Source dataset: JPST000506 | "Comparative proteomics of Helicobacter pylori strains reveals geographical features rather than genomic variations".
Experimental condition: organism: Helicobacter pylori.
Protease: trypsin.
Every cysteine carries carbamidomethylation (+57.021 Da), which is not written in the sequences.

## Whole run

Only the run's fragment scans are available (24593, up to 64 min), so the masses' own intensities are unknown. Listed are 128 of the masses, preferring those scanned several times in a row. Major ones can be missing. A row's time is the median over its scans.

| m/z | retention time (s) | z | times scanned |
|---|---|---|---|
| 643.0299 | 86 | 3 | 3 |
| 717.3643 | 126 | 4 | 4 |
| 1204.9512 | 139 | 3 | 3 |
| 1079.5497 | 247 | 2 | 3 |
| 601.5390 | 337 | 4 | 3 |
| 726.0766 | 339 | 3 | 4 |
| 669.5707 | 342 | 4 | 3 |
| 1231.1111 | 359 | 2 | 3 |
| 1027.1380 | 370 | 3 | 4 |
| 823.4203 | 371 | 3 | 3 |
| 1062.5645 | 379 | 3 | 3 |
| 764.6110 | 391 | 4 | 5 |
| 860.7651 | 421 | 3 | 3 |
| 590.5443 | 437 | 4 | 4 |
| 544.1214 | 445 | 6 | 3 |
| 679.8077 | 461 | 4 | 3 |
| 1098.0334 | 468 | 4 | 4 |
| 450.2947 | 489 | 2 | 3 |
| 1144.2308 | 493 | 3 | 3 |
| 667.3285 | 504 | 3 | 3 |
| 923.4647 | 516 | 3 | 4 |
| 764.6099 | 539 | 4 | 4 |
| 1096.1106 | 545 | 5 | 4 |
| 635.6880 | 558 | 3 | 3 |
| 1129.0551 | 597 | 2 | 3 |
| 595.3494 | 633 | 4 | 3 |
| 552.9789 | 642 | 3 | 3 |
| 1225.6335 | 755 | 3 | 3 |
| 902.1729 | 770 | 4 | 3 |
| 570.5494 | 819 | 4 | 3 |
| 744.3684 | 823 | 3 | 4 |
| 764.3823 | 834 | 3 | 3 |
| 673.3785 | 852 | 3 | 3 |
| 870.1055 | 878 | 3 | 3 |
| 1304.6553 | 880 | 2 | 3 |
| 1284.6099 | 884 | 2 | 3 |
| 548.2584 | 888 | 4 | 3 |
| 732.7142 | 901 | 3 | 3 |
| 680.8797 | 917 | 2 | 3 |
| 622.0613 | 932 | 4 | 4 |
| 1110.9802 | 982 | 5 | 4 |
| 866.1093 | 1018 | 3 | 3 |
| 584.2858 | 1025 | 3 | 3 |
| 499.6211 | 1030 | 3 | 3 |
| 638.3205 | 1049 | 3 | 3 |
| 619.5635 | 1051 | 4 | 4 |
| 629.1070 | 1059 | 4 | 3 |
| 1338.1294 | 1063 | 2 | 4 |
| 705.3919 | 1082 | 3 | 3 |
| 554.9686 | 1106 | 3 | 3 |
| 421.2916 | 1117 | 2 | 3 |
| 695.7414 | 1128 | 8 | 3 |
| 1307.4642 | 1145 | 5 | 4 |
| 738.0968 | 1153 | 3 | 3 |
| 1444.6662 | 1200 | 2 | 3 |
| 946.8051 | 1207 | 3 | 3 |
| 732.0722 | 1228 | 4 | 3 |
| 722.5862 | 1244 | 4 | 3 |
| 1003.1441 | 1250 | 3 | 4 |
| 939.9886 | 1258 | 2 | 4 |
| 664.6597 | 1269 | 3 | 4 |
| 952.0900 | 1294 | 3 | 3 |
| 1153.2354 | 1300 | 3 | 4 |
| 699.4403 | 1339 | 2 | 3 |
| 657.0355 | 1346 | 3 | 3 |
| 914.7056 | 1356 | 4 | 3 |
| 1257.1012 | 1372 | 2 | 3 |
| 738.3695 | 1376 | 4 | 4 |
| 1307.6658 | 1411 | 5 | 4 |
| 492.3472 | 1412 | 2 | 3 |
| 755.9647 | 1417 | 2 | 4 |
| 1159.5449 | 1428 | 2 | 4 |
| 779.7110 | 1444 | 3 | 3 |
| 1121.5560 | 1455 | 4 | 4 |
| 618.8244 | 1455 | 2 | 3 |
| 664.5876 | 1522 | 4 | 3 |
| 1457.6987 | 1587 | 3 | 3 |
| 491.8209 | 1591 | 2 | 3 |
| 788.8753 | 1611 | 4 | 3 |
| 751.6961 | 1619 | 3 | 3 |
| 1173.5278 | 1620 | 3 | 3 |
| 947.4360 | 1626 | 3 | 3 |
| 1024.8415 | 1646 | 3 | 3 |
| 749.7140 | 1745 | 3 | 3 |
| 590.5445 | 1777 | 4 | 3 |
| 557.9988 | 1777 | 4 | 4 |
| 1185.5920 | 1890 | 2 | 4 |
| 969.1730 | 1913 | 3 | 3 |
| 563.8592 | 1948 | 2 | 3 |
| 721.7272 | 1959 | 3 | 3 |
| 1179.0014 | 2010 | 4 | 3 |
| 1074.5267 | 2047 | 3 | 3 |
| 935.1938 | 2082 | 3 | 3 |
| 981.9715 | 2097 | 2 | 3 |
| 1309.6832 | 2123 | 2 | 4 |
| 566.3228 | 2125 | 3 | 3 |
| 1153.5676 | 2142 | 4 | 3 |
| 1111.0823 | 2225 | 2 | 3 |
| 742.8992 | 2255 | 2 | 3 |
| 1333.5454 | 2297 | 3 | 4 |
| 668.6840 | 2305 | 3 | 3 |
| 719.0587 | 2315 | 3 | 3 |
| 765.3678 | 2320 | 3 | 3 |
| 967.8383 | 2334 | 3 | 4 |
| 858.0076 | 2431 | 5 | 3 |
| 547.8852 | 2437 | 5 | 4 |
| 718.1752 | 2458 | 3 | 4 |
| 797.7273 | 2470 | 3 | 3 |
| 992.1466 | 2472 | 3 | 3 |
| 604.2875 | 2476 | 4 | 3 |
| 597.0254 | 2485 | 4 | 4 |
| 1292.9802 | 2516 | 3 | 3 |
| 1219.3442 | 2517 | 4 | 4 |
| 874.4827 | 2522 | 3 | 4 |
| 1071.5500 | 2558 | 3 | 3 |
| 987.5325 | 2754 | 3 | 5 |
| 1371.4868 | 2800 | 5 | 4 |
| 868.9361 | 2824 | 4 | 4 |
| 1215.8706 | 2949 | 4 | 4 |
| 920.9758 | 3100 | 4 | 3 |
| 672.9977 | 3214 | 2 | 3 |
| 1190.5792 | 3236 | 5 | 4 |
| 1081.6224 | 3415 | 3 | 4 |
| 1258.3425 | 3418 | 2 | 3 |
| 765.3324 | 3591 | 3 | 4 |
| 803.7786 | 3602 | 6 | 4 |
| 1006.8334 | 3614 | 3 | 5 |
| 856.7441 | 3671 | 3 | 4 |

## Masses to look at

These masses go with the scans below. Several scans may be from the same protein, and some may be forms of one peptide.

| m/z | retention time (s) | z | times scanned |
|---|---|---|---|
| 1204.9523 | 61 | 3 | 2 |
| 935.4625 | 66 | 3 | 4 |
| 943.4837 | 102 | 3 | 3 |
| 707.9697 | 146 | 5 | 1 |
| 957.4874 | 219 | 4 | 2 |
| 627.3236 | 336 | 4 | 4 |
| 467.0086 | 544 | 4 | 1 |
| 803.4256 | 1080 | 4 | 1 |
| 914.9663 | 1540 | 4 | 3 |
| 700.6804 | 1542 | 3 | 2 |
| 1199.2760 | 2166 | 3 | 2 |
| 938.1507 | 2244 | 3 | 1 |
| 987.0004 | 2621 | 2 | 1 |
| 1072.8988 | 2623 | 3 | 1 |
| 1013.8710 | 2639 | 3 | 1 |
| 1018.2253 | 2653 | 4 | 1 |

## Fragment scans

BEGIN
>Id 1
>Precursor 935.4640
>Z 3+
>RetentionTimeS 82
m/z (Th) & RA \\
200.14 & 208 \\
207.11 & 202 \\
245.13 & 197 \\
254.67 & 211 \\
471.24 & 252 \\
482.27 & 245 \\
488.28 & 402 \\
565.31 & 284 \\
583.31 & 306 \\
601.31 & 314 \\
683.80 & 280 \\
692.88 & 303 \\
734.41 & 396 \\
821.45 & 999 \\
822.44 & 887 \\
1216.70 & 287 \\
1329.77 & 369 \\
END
Matched peaks: 488.28 (y4), 583.31 (b6-18), 601.31 (b6), 734.41 (y6), 821.45 (y7)
Rank 1: TSIEVALAYADDYNENTLSFVNNIK, probability 60%; other, probability 40%

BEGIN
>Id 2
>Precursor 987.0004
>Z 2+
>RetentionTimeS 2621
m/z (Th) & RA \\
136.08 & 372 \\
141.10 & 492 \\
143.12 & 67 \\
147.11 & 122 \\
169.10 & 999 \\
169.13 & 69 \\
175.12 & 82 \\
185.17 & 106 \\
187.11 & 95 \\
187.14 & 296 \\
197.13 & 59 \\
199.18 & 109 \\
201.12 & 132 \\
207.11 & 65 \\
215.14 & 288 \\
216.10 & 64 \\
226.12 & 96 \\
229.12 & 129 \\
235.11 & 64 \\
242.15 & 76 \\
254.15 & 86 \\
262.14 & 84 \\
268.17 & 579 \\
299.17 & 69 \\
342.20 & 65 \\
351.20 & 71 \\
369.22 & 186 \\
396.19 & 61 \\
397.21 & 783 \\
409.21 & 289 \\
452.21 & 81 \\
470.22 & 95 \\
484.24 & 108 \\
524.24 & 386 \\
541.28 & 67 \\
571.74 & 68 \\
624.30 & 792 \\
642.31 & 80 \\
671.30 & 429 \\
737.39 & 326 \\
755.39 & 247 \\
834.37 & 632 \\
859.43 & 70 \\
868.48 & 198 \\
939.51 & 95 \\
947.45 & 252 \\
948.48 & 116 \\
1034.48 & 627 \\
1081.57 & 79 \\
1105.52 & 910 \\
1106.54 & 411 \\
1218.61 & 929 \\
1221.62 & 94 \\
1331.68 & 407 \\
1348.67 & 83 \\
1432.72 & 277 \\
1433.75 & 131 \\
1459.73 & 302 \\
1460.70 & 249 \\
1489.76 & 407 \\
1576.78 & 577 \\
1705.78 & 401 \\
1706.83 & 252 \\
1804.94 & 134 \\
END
Matched peaks: 136.08 (immonium Y), 141.10 (a2), 147.11 (y1), 169.10 (b2), 187.14 (int TI-28), 197.13 (int TI-18), 201.12 (int SI), 215.14 (int TI), 229.12 (int VE), 262.14 (y2), 268.17 (b3), 397.21 (b4), 409.21 (y3), 484.24 (b5), 524.24 (y4), 624.30 (b7-18), 642.31 (b7), 671.30 (y5), 737.39 (b8-18), 755.39 (b8), 834.37 (y6), 868.48 (b9), 939.51 (b10), 947.45 (y7), 1034.48 (y8), 1105.52 (y9), 1218.61 (y10), 1331.68 (y11), 1432.72 (y12), 1489.76 (y13), 1576.78 (y14)
Rank 1: PAVESGTIIASIYFDFDK, probability 99%

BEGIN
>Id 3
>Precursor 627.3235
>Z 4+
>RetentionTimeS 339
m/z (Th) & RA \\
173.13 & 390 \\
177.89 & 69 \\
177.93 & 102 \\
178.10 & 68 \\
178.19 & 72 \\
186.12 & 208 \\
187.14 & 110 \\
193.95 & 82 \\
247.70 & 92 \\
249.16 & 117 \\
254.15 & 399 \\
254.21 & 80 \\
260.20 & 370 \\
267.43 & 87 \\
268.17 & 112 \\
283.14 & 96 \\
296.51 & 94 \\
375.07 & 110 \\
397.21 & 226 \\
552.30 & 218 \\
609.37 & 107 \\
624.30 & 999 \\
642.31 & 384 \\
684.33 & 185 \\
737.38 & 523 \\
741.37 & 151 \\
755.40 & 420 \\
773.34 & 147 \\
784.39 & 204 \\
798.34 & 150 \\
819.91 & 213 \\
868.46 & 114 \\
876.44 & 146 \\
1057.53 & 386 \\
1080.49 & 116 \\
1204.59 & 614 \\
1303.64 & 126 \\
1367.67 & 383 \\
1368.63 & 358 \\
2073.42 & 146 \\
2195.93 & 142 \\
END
Compared with scan 2, the neutral mass is about 533.28 Da heavier. Shared peaks include that scan's b3, b4, b7 and b8. Moved by the same mass: that scan's y4 to 1057.53 (y8 here), y5 to 1204.59 (y9 here), y6 to 1367.67 (y10 here).
Matched peaks: 260.20 (y2), 268.17 (b3), 397.21 (b4), 552.30 (y4), 624.30 (b7-18), 642.31 (b7), 684.33 (y10^2), 737.38 (b8-18), 755.40 (b8), 784.39 (y12^2), 819.91 (y13^2), 876.44 (y14^2), 1057.53 (y8), 1204.59 (y9), 1367.67 (y10)
Rank 1: PAVESGTIIASIYFDFDKYEIK, probability 99%

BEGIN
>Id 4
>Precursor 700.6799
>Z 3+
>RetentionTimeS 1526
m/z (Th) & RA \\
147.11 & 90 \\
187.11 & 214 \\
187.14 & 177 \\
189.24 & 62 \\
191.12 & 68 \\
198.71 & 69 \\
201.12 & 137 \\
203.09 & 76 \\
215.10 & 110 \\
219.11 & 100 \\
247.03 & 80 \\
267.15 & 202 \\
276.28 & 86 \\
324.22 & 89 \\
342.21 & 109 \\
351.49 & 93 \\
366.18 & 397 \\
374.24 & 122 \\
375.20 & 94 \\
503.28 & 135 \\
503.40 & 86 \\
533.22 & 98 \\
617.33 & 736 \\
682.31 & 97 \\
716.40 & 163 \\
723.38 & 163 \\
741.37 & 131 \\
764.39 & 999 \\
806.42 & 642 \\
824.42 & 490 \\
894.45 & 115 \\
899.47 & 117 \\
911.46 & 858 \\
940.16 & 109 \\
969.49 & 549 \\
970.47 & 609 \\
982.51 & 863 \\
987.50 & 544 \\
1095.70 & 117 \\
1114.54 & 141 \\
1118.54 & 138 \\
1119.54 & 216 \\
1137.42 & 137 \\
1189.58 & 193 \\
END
Matched peaks: 147.11 (y1), 191.12 (int AF-28), 201.12 (a2), 203.09 (int MA), 219.11 (int AF), 366.18 (b3), 374.24 (y3), 503.28 (y4), 617.33 (y5), 723.38 (b6), 764.39 (y6), 806.42 (b7-18), 824.42 (b7), 894.45 (y7-17), 911.46 (y7), 969.49 (b8-18), 982.51 (y8), 987.50 (b8), 1118.54 (b9), 1189.58 (b10)
Rank 1: DLHPFLTYMAFFNENLK, probability 99%

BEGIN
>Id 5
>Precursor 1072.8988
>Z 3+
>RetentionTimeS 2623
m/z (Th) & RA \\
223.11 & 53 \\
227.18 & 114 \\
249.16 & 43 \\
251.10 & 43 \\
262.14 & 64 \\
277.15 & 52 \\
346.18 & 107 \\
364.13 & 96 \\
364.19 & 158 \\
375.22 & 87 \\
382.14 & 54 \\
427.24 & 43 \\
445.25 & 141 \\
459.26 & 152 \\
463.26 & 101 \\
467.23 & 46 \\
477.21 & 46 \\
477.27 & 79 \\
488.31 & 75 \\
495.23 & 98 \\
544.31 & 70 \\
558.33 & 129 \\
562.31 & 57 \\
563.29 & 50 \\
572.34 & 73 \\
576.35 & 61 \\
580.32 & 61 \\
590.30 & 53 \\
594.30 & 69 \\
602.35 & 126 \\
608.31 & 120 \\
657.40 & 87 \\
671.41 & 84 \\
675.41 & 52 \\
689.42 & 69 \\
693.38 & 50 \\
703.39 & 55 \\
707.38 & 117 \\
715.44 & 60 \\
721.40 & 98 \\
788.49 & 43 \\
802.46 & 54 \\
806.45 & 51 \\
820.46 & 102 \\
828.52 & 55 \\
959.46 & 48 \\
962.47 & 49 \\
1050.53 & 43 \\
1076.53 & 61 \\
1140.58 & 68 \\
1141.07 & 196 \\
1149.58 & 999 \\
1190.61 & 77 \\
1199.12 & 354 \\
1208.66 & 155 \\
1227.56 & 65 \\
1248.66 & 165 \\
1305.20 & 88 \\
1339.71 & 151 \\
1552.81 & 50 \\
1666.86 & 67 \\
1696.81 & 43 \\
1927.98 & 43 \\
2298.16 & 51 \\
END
Matched peaks: 223.11 (int SY-28), 227.18 (b2), 249.16 (int YL-28), 251.10 (int SY), 262.14 (y2), 277.15 (int YL), 346.18 (int SYL-18), 364.13 (int MSY-18), 364.19 (int SYL), 375.22 (y3), 382.14 (int MSY), 427.24 (b4-18), 445.25 (b4), 463.26 (int SYLV), 488.31 (y4), 495.23 (int LMSY), 580.32 (a5), 590.30 (b5-18), 602.35 (y5), 608.31 (b5), 703.39 (b6-18), 715.44 (y6), 721.40 (b6), 802.46 (b7-18), 820.46 (b7), 828.52 (y7), 1050.53 (y19^2), 1140.58 (y21-18^2), 1141.07 (y21-17^2), 1149.58 (y21^2), 1190.61 (y22-17^2), 1199.12 (y22^2), 1208.66 (y11), 1248.66 (y23^2), 1305.20 (y24^2), 1339.71 (y12), 1552.81 (y14), 1666.86 (y15), 1927.98 (y17), 2298.16 (y21)
Rank 1: LLMSYLVVPTTANFNNVMHGGELLNLLDK, probability 99%

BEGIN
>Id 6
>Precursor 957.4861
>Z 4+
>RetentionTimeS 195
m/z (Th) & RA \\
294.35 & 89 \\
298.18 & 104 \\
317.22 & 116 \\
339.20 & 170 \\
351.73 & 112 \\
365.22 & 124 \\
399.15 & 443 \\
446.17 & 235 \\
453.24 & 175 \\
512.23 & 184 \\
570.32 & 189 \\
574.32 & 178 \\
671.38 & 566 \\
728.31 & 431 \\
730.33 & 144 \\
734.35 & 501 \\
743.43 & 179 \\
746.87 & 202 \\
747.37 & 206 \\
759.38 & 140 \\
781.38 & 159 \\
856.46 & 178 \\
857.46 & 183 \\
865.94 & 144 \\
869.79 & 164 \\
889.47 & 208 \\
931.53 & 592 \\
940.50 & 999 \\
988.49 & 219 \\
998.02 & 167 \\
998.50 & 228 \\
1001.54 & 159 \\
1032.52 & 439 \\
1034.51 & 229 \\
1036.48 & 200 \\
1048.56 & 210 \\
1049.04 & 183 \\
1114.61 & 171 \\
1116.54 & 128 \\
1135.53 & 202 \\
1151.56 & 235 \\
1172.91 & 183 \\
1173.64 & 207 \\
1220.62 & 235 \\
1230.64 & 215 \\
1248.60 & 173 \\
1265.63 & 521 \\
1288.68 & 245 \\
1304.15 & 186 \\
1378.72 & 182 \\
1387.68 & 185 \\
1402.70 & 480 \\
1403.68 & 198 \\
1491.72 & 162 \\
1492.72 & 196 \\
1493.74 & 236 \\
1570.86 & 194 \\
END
Matched peaks: 570.32 (y4), 671.38 (y5), 931.53 (y7), 1032.52 (y19^2), 1116.54 (y21-17^2), 1173.64 (y10), 1230.64 (y11)
Rank 1: TLNPQIAQVFISHEQGSFTPVMNGGGGQFITFYIK, probability 60%; other, probability 40%
Probable co-eluting peptide: LPSVSFSVISMDLPFSQGQICGAEGIK, charge 3, m/z 956.48; its peaks: 317.22 (y3), 574.32 (y6), 734.35 (y7), 1491.72 (y14)

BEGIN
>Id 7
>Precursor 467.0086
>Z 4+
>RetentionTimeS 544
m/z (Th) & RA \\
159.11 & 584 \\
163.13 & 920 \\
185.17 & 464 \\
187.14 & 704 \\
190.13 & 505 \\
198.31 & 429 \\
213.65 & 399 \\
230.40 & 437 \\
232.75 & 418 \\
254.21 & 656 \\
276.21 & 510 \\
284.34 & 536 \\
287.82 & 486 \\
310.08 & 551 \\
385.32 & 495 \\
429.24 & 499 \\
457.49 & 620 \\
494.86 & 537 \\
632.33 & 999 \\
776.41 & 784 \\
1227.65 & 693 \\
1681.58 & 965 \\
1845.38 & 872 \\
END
Matched peaks: nothing assigned
Rank 1: no peptide assigned

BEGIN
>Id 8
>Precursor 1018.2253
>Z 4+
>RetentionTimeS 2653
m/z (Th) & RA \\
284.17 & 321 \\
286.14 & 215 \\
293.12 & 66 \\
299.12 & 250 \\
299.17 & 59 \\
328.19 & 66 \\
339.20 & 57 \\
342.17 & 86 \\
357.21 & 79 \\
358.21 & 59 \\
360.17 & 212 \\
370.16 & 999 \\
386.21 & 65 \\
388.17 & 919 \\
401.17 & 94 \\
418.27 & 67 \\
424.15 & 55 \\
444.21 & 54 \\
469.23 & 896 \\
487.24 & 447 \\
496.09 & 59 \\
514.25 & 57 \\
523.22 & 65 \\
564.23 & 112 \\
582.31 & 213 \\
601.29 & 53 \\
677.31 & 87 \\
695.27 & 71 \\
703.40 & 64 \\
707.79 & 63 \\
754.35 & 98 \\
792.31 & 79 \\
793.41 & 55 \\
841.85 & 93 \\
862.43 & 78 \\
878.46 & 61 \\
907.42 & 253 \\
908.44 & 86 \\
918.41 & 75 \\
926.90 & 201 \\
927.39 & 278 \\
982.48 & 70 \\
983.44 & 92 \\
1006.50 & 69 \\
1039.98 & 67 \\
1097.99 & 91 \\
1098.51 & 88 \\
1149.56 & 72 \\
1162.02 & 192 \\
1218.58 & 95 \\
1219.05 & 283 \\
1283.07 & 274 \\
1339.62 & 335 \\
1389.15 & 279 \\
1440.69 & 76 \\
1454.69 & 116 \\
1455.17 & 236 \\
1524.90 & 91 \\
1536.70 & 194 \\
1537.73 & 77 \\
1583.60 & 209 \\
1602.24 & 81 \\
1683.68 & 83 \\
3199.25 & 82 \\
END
Matched peaks: 284.17 (y2), 286.14 (int LDG), 328.19 (int VLD), 357.21 (int IVGS), 401.17 (int DGVE), 792.31 (y14^2), 841.85 (y15^2), 926.90 (y17^2), 983.44 (y18^2), 1039.98 (y19^2), 1162.02 (y21^2), 1283.07 (y23^2), 1339.62 (y24^2), 1389.15 (y25^2), 1583.60 (y14)
Rank 1: GAEIVLDGVEYM(ox)VLELEDILGIVGSGSCCHTNSHDHK, probability 90%

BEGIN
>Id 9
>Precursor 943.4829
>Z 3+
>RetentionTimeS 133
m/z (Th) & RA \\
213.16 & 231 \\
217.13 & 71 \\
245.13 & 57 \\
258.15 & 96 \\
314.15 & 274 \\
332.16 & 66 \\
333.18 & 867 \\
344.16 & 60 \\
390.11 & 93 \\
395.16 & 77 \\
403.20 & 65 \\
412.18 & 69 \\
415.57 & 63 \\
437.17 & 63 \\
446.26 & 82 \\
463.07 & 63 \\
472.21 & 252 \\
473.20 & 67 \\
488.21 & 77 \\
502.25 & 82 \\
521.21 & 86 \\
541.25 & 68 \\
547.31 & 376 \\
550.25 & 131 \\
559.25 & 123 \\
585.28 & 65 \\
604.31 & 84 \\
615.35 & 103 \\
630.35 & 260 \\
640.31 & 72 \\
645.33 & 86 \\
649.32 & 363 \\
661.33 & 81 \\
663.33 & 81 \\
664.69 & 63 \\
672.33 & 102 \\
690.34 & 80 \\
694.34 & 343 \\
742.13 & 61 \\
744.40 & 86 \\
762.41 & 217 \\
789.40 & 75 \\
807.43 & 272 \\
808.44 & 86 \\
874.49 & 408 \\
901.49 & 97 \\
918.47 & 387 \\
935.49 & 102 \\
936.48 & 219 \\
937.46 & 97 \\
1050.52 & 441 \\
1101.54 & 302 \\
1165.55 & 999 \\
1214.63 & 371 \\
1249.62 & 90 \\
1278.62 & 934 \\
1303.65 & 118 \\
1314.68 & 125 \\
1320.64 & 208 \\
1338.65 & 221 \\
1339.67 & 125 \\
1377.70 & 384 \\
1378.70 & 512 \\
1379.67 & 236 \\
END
Matched peaks: 213.16 (b2), 217.13 (int PF-28), 245.13 (int PF), 258.15 (y2-18), 314.15 (int SPF-18), 332.16 (int SPF), 333.18 (y3), 403.20 (int PFSA), 437.17 (int SSDF), 446.26 (y4), 502.25 (b5), 547.31 (y5), 615.35 (int PFSAIV), 630.35 (y6-64), 649.32 (b6), 694.34 (y6), 744.40 (b7-18), 762.41 (b7), 789.40 (y7-18), 807.43 (y7), 918.47 (b9-18), 935.49 (y8), 936.48 (b9), 937.46 (precursor-18^3), 1050.52 (y9), 1101.54 (y10-64), 1165.55 (y10), 1214.63 (y11-64), 1249.62 (b12-18), 1278.62 (y11), 1320.64 (b13-18), 1338.65 (b13), 1377.70 (y12), 1378.70 (y12 isotope)
Rank 1: LVSSDFISSPFSAIVIDDQIM(ox)TIGEK, probability 98%

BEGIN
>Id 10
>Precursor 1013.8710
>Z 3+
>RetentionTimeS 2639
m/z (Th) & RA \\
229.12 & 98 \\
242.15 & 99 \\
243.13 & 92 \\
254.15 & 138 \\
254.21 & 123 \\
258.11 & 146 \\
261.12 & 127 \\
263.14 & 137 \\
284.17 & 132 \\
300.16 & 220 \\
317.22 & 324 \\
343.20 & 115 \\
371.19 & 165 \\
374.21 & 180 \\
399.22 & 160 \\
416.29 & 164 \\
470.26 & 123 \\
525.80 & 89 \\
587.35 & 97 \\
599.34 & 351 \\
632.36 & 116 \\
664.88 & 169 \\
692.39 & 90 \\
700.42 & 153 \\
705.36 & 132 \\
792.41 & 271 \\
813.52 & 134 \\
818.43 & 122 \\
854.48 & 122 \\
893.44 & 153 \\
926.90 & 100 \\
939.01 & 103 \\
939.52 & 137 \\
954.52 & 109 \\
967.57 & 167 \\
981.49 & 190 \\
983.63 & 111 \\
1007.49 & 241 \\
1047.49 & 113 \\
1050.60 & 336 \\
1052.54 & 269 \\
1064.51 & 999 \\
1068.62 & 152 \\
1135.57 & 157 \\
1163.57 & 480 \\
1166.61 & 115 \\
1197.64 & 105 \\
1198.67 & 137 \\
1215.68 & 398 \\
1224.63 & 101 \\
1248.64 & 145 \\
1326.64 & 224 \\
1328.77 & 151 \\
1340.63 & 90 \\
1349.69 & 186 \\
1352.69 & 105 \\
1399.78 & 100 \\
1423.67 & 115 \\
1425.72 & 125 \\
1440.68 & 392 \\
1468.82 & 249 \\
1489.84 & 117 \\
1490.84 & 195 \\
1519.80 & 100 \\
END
Matched peaks: 229.12 (int EV), 254.15 (int PVG), 261.12 (b2), 263.14 (int YV), 317.22 (y3), 374.21 (b3), 399.22 (int EVGI), 416.29 (y4), 705.36 (y6), 854.48 (b8), 893.44 (y8), 967.57 (b9), 1007.49 (y9), 1047.49 (y10-17), 1050.60 (b10-18), 1064.51 (y10), 1068.62 (b10), 1163.57 (y11), 1198.67 (b11-17), 1215.68 (b11), 1326.64 (y12), 1328.77 (b12), 1423.67 (y13-17), 1440.68 (y13), 1468.82 (b14-18)
Rank 1: YPIPVGNLLTFLASINYVGNTSCEVGIK, probability 99%

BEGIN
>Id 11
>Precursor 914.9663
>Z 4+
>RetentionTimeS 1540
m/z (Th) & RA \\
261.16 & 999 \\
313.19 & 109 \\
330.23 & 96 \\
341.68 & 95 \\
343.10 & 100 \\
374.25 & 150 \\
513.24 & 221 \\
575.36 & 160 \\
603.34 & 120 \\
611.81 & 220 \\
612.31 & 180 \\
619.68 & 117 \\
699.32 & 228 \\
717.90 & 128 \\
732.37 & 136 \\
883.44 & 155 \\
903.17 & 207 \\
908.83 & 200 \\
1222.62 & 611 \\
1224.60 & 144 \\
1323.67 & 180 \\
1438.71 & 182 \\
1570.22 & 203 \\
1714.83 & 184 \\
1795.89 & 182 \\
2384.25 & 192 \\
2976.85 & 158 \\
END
Matched peaks: 261.16 (b2), 313.19 (int LQA), 374.25 (b3), 513.24 (y4), 611.81 (y10^2), 699.32 (y5), 883.44 (y7), 1222.62 (y10), 1323.67 (y11), 1438.71 (y12), 1714.83 (y14), 1795.89 (y15-18)
Rank 1: LFLQASTQIAMTSHNLSVLYDTPLEAIWHDNK, probability 90%

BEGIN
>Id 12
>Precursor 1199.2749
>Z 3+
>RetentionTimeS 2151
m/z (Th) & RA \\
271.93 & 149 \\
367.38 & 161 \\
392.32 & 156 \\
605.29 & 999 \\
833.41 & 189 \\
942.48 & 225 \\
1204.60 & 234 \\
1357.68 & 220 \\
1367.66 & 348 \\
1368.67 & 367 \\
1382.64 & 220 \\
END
Compared with scan 3, this peptide measures about 1089.54 Da heavier. Shared peaks include scan 3's y9 and y10. Moved by the same mass: that scan's b3 to 1357.68 (b13 here).
Matched peaks: 605.29 (b6), 833.41 (b8), 942.48 (y7), 1204.60 (y9), 1357.68 (b13), 1367.66 (y10), 1368.67 (y10 isotope)
Rank 1: (pyro)-QEPAPVVEEKPAVESGTIIASIYFDFDKYEIK, probability 60%; other, probability 40%

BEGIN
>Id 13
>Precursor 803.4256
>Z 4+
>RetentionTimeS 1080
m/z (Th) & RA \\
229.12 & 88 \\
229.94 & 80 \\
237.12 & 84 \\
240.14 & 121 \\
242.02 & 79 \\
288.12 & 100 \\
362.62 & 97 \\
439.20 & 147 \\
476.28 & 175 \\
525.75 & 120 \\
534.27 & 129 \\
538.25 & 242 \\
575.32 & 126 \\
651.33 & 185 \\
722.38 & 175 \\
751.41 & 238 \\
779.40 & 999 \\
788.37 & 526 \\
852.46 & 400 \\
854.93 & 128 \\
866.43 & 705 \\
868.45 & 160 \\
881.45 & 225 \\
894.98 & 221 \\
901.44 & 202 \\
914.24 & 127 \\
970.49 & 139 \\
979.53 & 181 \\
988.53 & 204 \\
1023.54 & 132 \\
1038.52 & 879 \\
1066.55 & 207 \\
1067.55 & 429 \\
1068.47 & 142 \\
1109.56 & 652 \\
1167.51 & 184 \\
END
Matched peaks: 538.25 (y4), 651.33 (y5), 722.38 (y6), 779.40 (y7), 852.46 (y17-18^2), 866.43 (y8), 894.98 (b18^2), 979.53 (y9), 1023.54 (b21^2), 1066.55 (y10)
Rank 1: (pyro)-QVDGGLKPVFALGHSLGEVSAVSLSGALDFEK, probability 90%

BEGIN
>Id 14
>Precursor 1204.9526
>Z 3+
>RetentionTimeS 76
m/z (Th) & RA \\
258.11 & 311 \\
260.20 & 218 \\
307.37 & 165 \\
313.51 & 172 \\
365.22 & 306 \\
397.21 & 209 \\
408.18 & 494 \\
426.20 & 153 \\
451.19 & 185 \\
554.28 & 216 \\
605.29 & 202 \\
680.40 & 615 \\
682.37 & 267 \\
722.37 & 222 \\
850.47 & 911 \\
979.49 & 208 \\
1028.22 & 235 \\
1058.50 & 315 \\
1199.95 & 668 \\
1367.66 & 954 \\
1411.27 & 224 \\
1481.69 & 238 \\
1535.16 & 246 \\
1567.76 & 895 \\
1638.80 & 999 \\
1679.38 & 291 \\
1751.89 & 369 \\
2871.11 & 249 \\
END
Matched peaks: 258.11 (b2), 260.20 (y2), 365.22 (int PAPV), 397.21 (int PAVE), 408.18 (b4-18), 426.20 (b4), 554.28 (b10^2), 605.29 (b6-17), 680.40 (y5), 979.49 (b9), 1367.66 (y10), 1567.76 (y12), 1638.80 (y13), 1751.89 (y14)
Rank 1: QEPAPVVEEKPAVESGTIIASIYFDFDKYEIK, probability 90%

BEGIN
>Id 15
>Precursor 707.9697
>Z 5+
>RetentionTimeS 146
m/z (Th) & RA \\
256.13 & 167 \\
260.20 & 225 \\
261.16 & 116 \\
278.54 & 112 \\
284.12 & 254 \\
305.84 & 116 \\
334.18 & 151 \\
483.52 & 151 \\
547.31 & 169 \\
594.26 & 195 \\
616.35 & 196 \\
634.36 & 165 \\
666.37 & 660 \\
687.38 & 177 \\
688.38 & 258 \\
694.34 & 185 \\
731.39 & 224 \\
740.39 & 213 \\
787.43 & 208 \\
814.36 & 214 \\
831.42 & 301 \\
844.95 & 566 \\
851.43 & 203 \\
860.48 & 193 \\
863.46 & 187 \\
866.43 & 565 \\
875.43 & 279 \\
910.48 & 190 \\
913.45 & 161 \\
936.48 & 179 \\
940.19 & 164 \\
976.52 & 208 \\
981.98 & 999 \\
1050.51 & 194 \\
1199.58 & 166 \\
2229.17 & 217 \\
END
Matched peaks: 260.20 (y2), 261.16 (int FL), 284.12 (b3-18), 634.36 (y5), 666.37 (y12^2), 787.43 (y14^2), 831.42 (b15^2), 844.95 (y15^2), 866.43 (b16-17^2), 976.52 (y8), 981.98 (b18^2)
Rank 1: DSVALDHFLIEHGINSVDIEGIGKNDLM(ox)NLLK, probability 60%; other, probability 40%

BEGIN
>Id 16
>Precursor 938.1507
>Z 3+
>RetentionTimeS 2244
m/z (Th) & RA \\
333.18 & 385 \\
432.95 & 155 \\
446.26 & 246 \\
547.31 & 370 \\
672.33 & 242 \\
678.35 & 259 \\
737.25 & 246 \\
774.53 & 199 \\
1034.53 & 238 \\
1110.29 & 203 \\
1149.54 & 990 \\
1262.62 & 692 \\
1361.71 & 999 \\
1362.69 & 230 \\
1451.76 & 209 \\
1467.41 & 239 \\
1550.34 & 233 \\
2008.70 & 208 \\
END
Compared with scan 9, this peptide measures about 16.00 Da lighter. Shared peaks include scan 9's y3, y4 and y5. Moved by the same mass: that scan's y6 to 678.35, y9 to 1034.53, y10 to 1149.54, y11 to 1262.62, y12 to 1361.71.
Matched peaks: 333.18 (y3), 446.26 (y4), 547.31 (y5), 678.35 (y6), 1034.53 (y9), 1149.54 (y10), 1262.62 (y11), 1361.71 (y12), 1451.76 (b14)
Rank 1: LVSSDFISSPFSAIVIDDQIMTIGEK, probability 90%

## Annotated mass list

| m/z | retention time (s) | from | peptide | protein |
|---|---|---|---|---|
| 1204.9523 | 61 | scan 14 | QEPAPVVEEKPAVESGTIIASIYFDFDKYEIK | Outer membrane protein Omp18 (A0A2T6R3Y4) |
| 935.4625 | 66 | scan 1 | TSIEVALAYADDYNENTLSFVNNIK (uncertain) | gyrB, if the peptide is right |
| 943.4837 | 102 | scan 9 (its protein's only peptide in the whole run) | LVSSDFISSPFSAIVIDDQIM(ox)TIGEK | Glyceraldehyde-3-phosphate dehydrogenase (A0ABD4B6X4) (rests on one peptide) |
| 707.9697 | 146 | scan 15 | DSVALDHFLIEHGINSVDIEGIGKNDLM(ox)NLLK (uncertain) | gyrB, if the peptide is right |
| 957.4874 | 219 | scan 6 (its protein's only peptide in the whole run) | TLNPQIAQVFISHEQGSFTPVMNGGGGQFITFYIK (uncertain) | SurA protein (A0A4Y4XKU2), if the peptide is right (rests on one peptide) |
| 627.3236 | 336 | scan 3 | PAVESGTIIASIYFDFDKYEIK | Outer membrane protein Omp18 (A0A2T6R3Y4) |
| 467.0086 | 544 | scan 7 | unknown | - |
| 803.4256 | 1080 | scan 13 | (pyro)-QVDGGLKPVFALGHSLGEVSAVSLSGALDFEK | Malonyl CoA-acyl carrier protein transacylase (A0ABD4B7J0) (or a close relative) |
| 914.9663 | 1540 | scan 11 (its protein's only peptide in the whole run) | LFLQASTQIAMTSHNLSVLYDTPLEAIWHDNK | ABC transporter ATP-binding protein (A0A1Q4IDR6) (rests on one peptide) |
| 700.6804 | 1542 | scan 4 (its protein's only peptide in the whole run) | DLHPFLTYMAFFNENLK | a variant or close relative of HrgA protein (A0AB36S0Q4) (rests on one peptide) |
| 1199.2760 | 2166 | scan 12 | (pyro)-QEPAPVVEEKPAVESGTIIASIYFDFDKYEIK (uncertain) | Outer membrane protein Omp18 (A0A2T6R3Y4), if the peptide is right |
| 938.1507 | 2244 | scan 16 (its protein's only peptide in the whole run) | LVSSDFISSPFSAIVIDDQIMTIGEK | Glyceraldehyde-3-phosphate dehydrogenase (A0ABD4B6X4) (rests on one peptide) |
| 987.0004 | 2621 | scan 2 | PAVESGTIIASIYFDFDK | Outer membrane protein Omp18 (A0A2T6R3Y4) |
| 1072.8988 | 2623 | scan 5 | LLMSYLVVPTTANFNNVMHGGELLNLLDK | vdlD |
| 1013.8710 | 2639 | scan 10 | YPIPVGNLLTFLASINYVGNTSCEVGIK | vdlD |
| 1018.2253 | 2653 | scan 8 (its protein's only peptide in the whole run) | GAEIVLDGVEYM(ox)VLELEDILGIVGSGSCCHTNSHDHK | a variant or close relative of groES (rests on one peptide) |

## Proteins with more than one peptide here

- Scans 2, 3 and 14: 3 peptides of Outer membrane protein Omp18 (HK440_06255, A0A2T6R3Y4). These scans cover residues 55-86 of its 179 residues. Scan 12 may belong here too.
- Scans 5 and 10: 2 peptides of Protein VdlD (vdlD, P0A0Q7). These scans cover residues 24-52 and 78-105 of its 174 residues.